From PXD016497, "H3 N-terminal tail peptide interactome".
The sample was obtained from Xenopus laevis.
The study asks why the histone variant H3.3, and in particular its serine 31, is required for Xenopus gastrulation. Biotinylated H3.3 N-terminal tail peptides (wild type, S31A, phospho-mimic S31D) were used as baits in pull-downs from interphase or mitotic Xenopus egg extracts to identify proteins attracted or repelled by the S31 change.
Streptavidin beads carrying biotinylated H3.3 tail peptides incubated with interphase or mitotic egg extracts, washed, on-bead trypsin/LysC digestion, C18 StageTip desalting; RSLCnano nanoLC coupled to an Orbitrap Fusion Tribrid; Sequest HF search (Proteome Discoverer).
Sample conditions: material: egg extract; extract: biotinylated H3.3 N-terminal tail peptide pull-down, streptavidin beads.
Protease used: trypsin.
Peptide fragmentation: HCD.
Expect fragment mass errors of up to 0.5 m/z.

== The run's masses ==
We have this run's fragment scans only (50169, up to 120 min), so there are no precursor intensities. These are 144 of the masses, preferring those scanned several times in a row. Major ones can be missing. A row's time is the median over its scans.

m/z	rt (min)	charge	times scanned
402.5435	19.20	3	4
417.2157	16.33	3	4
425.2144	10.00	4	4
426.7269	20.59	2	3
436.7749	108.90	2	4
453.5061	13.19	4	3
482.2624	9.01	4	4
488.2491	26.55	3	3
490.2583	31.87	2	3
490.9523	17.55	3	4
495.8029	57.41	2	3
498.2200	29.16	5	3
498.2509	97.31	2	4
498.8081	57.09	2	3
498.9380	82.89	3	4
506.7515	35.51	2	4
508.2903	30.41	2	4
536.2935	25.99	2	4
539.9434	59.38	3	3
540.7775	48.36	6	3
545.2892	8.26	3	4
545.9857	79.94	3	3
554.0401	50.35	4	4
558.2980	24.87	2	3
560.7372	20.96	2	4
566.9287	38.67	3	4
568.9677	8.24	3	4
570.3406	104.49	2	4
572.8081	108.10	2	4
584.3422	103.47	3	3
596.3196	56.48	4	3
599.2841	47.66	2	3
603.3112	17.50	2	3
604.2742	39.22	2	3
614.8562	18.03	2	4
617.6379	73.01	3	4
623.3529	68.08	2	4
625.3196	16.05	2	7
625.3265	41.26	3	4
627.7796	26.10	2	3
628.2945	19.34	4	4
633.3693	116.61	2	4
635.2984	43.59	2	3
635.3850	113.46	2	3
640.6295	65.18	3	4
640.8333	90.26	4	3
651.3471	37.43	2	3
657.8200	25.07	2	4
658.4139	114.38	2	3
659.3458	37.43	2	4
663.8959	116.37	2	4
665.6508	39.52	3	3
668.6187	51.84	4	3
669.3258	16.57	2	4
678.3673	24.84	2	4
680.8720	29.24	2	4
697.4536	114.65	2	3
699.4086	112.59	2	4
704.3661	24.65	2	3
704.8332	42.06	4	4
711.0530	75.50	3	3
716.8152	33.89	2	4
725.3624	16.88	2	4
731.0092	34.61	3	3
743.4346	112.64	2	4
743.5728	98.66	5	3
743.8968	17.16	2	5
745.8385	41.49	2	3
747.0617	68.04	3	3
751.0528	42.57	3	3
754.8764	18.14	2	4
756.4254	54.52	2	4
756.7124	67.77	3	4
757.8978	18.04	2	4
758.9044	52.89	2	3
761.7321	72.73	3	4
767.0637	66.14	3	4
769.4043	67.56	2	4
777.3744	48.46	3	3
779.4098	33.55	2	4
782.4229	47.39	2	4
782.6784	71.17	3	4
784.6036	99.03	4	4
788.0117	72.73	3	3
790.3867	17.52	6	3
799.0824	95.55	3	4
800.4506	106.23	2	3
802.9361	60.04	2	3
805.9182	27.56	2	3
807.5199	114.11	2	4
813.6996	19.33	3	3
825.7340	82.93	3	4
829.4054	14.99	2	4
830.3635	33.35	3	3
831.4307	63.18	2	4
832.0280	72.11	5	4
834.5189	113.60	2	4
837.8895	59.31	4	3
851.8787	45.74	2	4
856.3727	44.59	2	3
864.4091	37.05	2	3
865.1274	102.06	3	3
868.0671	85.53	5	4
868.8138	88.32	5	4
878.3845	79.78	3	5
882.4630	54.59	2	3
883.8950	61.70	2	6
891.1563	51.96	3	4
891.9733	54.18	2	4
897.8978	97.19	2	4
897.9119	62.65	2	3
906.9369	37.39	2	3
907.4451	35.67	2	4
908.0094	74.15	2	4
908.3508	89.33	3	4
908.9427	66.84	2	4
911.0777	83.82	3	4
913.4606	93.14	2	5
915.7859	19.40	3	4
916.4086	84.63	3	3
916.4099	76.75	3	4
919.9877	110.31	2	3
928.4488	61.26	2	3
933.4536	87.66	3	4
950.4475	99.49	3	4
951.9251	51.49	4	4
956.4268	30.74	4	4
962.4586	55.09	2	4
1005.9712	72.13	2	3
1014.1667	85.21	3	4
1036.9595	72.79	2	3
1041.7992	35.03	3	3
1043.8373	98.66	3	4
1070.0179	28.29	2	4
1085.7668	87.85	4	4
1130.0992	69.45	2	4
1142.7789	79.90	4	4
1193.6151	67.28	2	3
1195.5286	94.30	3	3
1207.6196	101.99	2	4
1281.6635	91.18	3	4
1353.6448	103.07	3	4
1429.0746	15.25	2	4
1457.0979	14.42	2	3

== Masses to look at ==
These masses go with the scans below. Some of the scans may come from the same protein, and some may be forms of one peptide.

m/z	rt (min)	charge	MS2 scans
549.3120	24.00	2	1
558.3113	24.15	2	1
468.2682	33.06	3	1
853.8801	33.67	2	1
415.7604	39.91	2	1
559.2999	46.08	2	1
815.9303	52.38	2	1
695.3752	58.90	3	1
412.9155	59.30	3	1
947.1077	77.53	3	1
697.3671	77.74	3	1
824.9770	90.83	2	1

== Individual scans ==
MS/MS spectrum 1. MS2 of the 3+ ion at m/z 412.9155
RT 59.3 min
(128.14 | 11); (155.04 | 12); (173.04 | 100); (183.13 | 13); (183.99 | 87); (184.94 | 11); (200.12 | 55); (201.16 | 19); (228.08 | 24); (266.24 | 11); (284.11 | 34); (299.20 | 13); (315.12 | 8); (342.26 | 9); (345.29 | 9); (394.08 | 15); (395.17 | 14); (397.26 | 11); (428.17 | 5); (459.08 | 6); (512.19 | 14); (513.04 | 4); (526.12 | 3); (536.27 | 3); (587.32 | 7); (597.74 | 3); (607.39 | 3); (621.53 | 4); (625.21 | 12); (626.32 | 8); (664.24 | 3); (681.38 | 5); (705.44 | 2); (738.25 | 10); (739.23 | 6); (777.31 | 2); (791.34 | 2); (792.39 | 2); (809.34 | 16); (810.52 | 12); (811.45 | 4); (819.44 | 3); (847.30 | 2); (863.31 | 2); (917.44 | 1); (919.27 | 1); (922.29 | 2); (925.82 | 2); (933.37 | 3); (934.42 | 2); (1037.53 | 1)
Top candidate: SINLALLDLHK
Confidence: 99%
From: a variant or close relative of Ferritin (MGC53066, Q7ZWW3)
Peak assignments: 173.04 (a2), 183.13 (b2-18), 266.24 (y2-18), 284.11 (y2), 315.12 (b3), 397.26 (y3), 428.17 (b4), 512.19 (y4), 513.04 (y4 M+1), 607.39 (y5-18), 625.21 (y5), 738.25 (y6), 739.23 (y6 M+1), 791.34 (y7-18), 809.34 (y7)

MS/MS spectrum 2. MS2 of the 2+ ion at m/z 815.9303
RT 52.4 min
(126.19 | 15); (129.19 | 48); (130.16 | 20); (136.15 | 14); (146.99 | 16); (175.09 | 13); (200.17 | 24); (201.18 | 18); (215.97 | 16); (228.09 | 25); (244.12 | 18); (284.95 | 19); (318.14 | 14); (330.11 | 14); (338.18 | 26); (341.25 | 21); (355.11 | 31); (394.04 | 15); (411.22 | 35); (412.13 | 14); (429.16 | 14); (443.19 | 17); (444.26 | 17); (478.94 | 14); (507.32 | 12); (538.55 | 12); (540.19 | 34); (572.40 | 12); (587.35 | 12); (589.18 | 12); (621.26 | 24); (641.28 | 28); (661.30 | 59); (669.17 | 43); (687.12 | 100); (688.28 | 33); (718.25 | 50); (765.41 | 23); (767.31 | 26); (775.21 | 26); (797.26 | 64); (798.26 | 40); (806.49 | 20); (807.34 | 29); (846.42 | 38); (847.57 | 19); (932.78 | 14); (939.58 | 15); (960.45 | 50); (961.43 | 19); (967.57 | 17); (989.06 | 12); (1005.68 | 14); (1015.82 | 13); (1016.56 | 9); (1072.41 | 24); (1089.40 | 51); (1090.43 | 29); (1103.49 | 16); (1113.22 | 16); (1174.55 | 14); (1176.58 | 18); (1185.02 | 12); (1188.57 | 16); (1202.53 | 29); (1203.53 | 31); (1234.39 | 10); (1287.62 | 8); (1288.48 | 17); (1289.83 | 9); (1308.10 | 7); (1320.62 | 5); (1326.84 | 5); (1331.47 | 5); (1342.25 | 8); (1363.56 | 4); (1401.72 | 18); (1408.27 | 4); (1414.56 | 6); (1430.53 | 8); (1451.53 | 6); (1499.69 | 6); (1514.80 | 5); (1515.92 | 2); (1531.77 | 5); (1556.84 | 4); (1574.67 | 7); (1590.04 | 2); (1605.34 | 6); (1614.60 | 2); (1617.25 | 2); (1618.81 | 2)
Top candidate: VGGSQLENANPLIYR
Confidence: 99%
From: Cytosolic iron-sulfur assembly component 2B (ciao2b.L, Q5M9B8)
Peak assignments: 129.19 (a2), 175.09 (y1), 338.18 (y2), 411.22 (b5-18), 429.16 (b5), 661.30 (y5), 767.31 (b8-18), 775.21 (y6), 846.42 (y7), 847.57 (y7 M+1), 960.45 (y8), 961.43 (y8 M+1), 1072.41 (y9-17), 1089.40 (y9), 1090.43 (y9 M+1), 1202.53 (y10), 1514.80 (y14-17), 1515.92 (y14-17 M+1), 1531.77 (y14)

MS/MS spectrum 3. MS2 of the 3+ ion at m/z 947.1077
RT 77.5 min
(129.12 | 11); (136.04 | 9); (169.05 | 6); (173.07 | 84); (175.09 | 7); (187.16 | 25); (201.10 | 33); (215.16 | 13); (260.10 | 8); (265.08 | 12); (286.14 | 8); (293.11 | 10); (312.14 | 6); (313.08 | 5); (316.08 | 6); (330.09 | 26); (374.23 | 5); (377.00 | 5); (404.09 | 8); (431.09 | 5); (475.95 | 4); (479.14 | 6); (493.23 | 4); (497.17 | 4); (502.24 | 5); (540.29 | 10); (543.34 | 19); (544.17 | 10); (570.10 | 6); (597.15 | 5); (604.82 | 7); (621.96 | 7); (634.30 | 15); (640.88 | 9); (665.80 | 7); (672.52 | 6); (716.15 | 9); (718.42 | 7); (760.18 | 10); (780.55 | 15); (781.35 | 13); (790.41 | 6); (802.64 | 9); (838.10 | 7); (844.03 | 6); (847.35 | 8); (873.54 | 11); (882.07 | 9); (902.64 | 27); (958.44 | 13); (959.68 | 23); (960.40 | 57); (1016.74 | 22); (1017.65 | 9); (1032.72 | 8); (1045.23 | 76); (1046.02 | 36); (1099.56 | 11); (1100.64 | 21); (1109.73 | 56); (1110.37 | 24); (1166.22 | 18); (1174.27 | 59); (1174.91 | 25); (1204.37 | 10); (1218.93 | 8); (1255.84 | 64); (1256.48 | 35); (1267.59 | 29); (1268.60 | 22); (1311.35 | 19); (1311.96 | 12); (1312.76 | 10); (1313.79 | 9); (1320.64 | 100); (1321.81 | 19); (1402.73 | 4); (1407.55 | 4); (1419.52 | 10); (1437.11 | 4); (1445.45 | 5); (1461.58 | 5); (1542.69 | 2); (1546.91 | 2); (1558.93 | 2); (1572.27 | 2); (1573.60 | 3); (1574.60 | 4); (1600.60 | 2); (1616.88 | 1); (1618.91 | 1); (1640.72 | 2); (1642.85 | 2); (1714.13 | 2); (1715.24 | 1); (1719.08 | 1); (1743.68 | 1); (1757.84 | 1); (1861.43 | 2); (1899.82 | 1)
Top candidate: TVEYEEGIDEDETLREMVQQAAQR
Confidence: 98%
From: Cleavage and polyadenylation specificity factor subunit 3 (cpsf3.L, Q5XGZ1)
Peak assignments: 136.04 (Y immonium), 173.07 (a2), 175.09 (y1), 201.10 (b2), 286.14 (y2-17), 312.14 (b3-18), 330.09 (b3), 374.23 (y3), 493.23 (b4), 716.15 (y12^2), 780.55 (y13^2), 790.41 (b7-18), 838.10 (y14^2), 902.64 (y15^2), 960.40 (y16^2), 1016.74 (y17^2), 1045.23 (y18^2), 1100.64 (y19-18^2), 1109.73 (y19^2), 1174.27 (y20^2), 1255.84 (y21^2)

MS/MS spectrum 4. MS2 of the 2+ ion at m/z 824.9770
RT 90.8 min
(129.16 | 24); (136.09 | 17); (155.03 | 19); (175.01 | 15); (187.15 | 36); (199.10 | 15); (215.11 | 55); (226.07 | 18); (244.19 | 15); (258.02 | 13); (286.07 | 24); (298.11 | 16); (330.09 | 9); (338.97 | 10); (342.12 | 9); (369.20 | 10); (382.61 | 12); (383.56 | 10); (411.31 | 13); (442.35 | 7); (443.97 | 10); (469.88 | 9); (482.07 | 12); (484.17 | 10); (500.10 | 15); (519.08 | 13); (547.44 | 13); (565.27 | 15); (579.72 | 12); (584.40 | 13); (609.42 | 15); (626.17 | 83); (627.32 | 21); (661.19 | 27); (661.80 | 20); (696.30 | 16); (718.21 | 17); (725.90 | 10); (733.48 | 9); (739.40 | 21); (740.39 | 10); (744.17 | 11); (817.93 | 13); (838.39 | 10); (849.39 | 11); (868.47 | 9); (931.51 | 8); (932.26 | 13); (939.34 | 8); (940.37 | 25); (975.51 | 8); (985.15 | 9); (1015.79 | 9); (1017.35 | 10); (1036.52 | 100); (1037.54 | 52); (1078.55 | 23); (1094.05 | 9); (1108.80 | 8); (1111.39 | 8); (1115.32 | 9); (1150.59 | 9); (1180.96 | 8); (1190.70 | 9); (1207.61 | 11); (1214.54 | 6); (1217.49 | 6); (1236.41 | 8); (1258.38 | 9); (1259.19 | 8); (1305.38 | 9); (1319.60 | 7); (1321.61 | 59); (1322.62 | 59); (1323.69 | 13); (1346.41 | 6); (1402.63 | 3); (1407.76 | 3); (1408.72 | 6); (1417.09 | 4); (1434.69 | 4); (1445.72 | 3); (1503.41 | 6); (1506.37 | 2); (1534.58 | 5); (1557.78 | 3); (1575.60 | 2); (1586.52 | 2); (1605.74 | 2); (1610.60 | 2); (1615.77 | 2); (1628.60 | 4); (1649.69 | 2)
Top candidate: TIIPGMPTVIPPGLSR
Confidence: 99%
From: Branchpoint-bridging protein (XELAEV_18024162mg, A0A974CX82)
Peak assignments: 175.01 (y1), 187.15 (a2), 215.11 (b2), 482.07 (b5), 584.40 (y11^2), 626.17 (y6), 627.32 (y6 M+1), 661.19 (y13^2), 739.40 (y7), 740.39 (y7 M+1), 838.39 (y8), 939.34 (y9), 1036.52 (y10), 1037.54 (y10 M+1), 1150.59 (y11-17), 1207.61 (y12-17), 1217.49 (b12), 1321.61 (y13), 1322.62 (y13 M+1), 1434.69 (y14)

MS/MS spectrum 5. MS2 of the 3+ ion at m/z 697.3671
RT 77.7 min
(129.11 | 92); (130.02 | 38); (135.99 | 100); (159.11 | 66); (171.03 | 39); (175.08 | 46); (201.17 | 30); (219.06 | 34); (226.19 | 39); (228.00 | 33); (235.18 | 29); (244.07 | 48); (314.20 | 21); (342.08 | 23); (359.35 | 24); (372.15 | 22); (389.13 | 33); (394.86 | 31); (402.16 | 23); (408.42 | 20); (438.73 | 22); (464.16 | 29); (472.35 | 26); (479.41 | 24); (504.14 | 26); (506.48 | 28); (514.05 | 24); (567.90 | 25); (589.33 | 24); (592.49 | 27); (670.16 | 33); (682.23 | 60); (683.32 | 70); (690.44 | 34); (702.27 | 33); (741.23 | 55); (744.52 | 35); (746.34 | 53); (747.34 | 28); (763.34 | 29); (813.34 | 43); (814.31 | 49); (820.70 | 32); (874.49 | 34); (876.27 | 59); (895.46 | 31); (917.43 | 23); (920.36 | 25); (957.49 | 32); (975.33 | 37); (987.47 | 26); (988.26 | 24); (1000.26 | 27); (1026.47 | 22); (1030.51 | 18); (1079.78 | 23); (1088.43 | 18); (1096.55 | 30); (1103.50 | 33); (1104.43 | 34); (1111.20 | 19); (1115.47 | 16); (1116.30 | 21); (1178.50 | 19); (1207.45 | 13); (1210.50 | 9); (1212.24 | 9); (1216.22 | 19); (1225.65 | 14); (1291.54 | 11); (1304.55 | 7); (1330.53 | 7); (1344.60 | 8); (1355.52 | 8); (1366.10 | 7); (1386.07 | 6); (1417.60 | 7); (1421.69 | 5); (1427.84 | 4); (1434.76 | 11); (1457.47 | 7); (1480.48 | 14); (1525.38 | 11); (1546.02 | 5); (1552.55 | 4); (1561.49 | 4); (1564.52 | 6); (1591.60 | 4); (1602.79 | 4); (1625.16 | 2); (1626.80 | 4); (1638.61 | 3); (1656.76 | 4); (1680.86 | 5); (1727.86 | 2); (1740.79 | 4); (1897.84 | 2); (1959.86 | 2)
Top candidate: DQERAYIVQLQIEDLTR
Confidence: 99%
From: Branchpoint-bridging protein (XELAEV_18024162mg, A0A974CX82)
Peak assignments: 135.99 (Y immonium), 175.08 (y1), 244.07 (b2), 372.15 (y3-17), 389.13 (y3), 438.73 (b7^2), 479.41 (b8-18^2), 504.14 (y4), 746.34 (y6), 747.34 (y6 M+1), 763.34 (b6), 874.49 (y7), 876.27 (b7), 975.33 (b8), 987.47 (y8), 1103.50 (b9), 1115.47 (y9), 1344.60 (b11), 1897.84 (b16-18)

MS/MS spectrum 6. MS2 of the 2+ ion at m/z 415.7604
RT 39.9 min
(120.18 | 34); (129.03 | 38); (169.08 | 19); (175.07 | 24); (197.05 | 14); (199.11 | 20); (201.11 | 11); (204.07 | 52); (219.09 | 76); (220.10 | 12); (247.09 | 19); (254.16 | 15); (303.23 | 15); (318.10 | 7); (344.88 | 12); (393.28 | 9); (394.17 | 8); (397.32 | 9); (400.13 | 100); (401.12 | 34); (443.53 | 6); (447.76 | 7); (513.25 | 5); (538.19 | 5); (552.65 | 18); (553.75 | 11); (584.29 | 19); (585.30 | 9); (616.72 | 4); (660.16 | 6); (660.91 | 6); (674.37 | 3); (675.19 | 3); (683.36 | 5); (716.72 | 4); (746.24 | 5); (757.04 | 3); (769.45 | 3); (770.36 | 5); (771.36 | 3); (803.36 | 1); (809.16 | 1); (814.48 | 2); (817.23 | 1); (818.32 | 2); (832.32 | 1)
Top candidate: FVAIPVGK
Confidence: 99%
From: WD repeat and HMG-box DNA-binding protein 1 (wdhd1, O13046)
Peak assignments: 129.03 (y1-18), 201.11 (y4^2), 204.07 (y2), 219.09 (a2), 247.09 (b2), 303.23 (y3), 318.10 (b3), 400.13 (y4), 401.12 (y4 M+1), 513.25 (y5), 584.29 (y6), 585.30 (y6 M+1), 683.36 (y7)

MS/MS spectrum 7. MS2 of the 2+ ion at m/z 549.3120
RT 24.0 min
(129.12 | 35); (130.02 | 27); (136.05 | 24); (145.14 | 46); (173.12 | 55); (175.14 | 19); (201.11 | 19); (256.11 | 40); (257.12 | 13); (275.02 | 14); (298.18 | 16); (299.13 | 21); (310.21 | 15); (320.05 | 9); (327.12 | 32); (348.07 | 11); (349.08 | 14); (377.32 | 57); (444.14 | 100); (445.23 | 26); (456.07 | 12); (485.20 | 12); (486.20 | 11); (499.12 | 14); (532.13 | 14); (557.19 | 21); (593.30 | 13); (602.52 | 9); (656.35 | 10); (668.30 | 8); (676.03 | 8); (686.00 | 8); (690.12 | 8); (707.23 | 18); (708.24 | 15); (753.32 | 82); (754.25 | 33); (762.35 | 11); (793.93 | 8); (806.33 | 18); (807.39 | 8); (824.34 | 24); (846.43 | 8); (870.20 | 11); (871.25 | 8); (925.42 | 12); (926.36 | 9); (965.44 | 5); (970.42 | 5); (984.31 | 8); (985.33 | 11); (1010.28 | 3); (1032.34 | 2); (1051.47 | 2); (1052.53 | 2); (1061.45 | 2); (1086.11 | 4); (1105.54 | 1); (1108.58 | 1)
Top candidate: TATAPVIPAEK
Confidence: 99%
From: Uncharacterized protein (XELAEV_18028159mg, A0A974CWL8)
Peak assignments: 145.14 (a2), 173.12 (b2), 256.11 (b3-18), 327.12 (b4-18), 377.32 (y7^2), 444.14 (y4), 445.23 (y4 M+1), 557.19 (y5), 656.35 (y6), 753.32 (y7), 754.25 (y7 M+1), 806.33 (y8-18), 824.34 (y8), 925.42 (y9), 926.36 (y9 M+1)

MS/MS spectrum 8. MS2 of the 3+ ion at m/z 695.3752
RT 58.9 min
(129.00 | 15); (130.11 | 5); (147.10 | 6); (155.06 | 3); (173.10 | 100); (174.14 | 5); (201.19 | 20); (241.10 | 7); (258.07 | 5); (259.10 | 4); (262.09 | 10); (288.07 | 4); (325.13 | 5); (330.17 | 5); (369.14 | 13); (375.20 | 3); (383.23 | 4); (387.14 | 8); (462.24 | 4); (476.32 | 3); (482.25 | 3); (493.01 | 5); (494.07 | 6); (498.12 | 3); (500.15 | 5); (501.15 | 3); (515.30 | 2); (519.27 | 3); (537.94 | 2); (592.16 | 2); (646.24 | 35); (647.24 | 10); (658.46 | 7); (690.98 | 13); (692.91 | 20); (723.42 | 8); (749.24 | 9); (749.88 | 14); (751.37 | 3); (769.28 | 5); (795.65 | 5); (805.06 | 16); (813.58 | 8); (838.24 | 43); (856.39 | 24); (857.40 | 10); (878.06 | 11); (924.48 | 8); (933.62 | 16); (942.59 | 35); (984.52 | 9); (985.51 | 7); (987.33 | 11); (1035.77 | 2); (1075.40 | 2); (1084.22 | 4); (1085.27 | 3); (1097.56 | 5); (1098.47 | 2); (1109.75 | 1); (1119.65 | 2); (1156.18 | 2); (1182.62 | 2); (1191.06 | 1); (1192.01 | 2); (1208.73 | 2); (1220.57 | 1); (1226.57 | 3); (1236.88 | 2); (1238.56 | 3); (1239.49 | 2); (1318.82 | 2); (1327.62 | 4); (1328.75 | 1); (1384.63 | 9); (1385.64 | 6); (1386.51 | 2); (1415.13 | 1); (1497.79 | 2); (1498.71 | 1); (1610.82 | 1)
Top candidate: SIEEQLGTEIKPIPSSIDK
Confidence: 99%
From: ATP-dependent RNA helicase ddx6 (ddx6, P54824)
Peak assignments: 129.00 (y1-18), 147.10 (y1), 173.10 (a2), 201.19 (b2), 262.09 (y2), 330.17 (b3), 375.20 (y3), 462.24 (y4), 646.24 (y6), 647.24 (y6 M+1), 692.91 (y13^2), 749.88 (y14^2), 813.58 (y15^2), 856.39 (y8), 857.40 (y8 M+1), 878.06 (y16^2), 933.62 (y17-18^2), 942.59 (y17^2), 984.52 (y9), 985.51 (y9 M+1), 987.33 (b9), 1097.56 (y10), 1098.47 (y10 M+1), 1226.57 (y11), 1327.62 (y12), 1328.75 (y12 M+1), 1384.63 (y13), 1385.64 (y13 M+1), 1497.79 (y14), 1498.71 (y14 M+1)

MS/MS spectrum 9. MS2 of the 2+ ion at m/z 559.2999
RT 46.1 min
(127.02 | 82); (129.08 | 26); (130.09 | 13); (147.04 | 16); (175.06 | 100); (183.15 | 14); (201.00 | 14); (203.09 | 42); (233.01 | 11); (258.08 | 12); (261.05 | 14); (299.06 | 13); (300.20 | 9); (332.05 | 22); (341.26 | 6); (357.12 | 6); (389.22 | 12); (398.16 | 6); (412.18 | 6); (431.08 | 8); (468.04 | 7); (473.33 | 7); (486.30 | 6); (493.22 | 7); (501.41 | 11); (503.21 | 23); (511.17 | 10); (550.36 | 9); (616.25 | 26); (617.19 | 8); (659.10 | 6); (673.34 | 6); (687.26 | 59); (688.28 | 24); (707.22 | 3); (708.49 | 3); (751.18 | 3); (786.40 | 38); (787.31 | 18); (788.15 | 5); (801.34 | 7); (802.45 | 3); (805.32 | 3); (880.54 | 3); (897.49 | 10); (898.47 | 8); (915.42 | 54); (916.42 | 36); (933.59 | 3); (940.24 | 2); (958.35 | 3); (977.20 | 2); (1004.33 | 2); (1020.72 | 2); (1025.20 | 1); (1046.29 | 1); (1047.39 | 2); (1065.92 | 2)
Top candidate: AMEVALNLEK
Confidence: 99%
From: Ferritin (MGC53066, Q7ZWW3)
Peak assignments: 129.08 (y1-18), 147.04 (y1), 175.06 (a2), 203.09 (b2), 258.08 (y2-18), 332.05 (b3), 389.22 (y3), 431.08 (b4), 503.21 (y4), 550.36 (precursor-18^2), 616.25 (y5), 617.19 (y5 M+1), 687.26 (y6), 688.28 (y6 M+1), 786.40 (y7), 787.31 (y7 M+1), 897.49 (y8-18), 915.42 (y8), 916.42 (y8 M+1)

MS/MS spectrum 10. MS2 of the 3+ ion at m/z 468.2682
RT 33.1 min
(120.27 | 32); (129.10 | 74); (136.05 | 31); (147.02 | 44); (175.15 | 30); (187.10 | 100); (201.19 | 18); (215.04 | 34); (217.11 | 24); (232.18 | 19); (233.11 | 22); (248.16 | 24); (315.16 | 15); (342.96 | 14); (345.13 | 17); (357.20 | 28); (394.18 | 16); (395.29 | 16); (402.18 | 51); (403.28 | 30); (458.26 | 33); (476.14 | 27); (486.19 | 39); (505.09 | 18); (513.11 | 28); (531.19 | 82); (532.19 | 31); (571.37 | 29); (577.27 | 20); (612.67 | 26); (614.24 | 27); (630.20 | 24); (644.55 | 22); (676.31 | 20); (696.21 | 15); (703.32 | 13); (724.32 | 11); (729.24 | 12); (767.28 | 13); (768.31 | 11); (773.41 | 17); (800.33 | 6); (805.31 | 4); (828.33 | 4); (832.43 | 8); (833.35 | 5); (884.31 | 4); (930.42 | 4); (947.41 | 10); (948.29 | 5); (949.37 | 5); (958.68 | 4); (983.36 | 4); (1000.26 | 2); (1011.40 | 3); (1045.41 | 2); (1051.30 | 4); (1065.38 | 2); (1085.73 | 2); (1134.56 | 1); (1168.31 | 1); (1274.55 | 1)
Top candidate: TILKDTTVEGLGR
Confidence: 99%
From: Trifunctional enzyme subunit alpha, mitochondrial (XELAEV_18028315mg, A0A974CZF0)
Peak assignments: 175.15 (y1), 187.10 (a2), 215.04 (b2), 232.18 (y2), 345.13 (y3), 357.20 (y7-18^2), 402.18 (y4), 513.11 (y5-18), 531.19 (y5), 532.19 (y5 M+1), 571.37 (b5), 577.27 (b11-18^2), 630.20 (y6), 773.41 (b7), 832.43 (y8), 833.35 (y8 M+1), 930.42 (y9-17), 947.41 (y9), 948.29 (y9 M+1), 983.36 (b9-18)

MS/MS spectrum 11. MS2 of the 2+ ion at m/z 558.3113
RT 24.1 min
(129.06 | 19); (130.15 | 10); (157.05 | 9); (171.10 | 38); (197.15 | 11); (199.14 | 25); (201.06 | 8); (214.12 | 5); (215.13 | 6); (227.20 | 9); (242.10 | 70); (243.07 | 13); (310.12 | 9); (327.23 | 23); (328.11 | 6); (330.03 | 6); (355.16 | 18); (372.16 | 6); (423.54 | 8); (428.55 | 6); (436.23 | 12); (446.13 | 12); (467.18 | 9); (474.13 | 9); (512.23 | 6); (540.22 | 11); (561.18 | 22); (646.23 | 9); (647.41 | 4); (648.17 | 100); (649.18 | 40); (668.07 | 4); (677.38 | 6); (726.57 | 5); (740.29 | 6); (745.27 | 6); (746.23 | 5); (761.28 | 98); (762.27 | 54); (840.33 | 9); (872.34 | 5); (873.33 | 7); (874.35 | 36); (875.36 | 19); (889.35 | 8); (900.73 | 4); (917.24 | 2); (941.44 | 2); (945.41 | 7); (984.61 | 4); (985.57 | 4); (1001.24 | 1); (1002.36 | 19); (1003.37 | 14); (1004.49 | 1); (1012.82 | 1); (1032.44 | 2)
Top candidate: LGAILSSNQGR
Confidence: 99%
From: WD repeat and HMG-box DNA-binding protein 1 (wdhd1, O13046)
Peak assignments: 157.05 (y1-18), 171.10 (b2), 215.13 (y2-17), 242.10 (b3), 327.23 (a4), 355.16 (b4), 372.16 (y7-18^2), 474.13 (y4), 561.18 (y5), 648.17 (y6), 649.18 (y6 M+1), 761.28 (y7), 762.27 (y7 M+1), 874.35 (y8), 875.36 (y8 M+1), 941.44 (b10), 945.41 (y9), 1002.36 (y10), 1003.37 (y10 M+1)

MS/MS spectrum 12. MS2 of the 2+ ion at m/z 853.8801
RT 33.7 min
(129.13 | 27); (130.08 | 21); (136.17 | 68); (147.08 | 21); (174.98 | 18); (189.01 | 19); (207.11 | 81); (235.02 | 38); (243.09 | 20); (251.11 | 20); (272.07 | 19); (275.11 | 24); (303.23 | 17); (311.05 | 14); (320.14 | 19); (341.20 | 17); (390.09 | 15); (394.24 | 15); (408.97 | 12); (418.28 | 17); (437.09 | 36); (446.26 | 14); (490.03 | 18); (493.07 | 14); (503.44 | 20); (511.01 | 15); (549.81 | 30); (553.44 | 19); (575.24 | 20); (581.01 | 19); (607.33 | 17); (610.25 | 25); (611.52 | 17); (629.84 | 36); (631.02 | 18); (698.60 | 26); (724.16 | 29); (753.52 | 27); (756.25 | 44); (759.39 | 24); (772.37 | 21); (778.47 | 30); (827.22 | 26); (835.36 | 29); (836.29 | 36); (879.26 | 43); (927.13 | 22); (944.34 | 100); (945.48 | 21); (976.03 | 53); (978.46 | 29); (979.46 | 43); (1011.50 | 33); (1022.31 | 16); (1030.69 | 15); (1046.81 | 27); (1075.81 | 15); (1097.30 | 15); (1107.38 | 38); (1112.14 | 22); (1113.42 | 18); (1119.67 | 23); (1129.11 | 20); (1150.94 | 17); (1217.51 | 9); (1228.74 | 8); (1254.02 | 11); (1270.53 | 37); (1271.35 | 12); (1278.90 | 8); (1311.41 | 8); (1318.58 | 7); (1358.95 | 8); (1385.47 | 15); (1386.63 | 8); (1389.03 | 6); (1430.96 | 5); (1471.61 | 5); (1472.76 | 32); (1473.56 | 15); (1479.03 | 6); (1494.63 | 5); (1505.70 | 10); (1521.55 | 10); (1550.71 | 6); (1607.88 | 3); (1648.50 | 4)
Top candidate: AYSDYEVTWSDDKK
Confidence: 99%
From: 14 kDa phosphohistidine phosphatase (LOC108714493, A0A1L8GNK8)
Peak assignments: 129.13 (y1-18), 136.17 (Y immonium), 147.08 (y1), 207.11 (a2), 235.02 (b2), 275.11 (y2), 390.09 (y3), 408.97 (a4), 437.09 (b4), 490.03 (y8^2), 575.24 (y5-17), 778.47 (y6), 879.26 (y7), 978.46 (y8), 1097.30 (b9-18), 1107.38 (y9), 1270.53 (y10), 1271.35 (y10 M+1), 1385.47 (y11), 1386.63 (y11 M+1), 1472.76 (y12), 1473.56 (y12 M+1)

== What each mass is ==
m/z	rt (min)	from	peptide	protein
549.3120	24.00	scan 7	TATAPVIPAEK	Uncharacterized protein (A0A974CWL8)
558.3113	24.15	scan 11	LGAILSSNQGR	wdhd1
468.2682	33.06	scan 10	TILKDTTVEGLGR	Trifunctional enzyme subunit alpha, mitochondrial (A0A974CZF0)
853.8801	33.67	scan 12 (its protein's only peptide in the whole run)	AYSDYEVTWSDDKK	14 kDa phosphohistidine phosphatase (A0A1L8GNK8) (rests on one peptide)
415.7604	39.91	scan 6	FVAIPVGK	wdhd1
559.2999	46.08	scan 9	AMEVALNLEK	Ferritin (Q7ZWW3)
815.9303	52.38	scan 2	VGGSQLENANPLIYR	ciao2b.L
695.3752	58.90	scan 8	SIEEQLGTEIKPIPSSIDK	ddx6
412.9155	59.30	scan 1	SINLALLDLHK	a variant or close relative of Ferritin (Q7ZWW3)
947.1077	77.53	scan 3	TVEYEEGIDEDETLREMVQQAAQR	cpsf3.L
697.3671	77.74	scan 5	DQERAYIVQLQIEDLTR	Branchpoint-bridging protein (A0A974CX82)
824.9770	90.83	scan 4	TIIPGMPTVIPPGLSR	Branchpoint-bridging protein (A0A974CX82)

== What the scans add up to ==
- Scans 1 and 9: 2 peptides of Ferritin (MGC53066, Q7ZWW3) or of its close relatives.
- Scans 4 and 5: 2 peptides of Branchpoint-bridging protein (XELAEV_18024162mg, A0A974CX82). These scans cover residues 100-132 of its 650 residues.
- Scans 6 and 11: 2 peptides of WD repeat and HMG-box DNA-binding protein 1 (wdhd1, O13046). These scans cover residues 201-208 and 901-911 of its 1127 residues.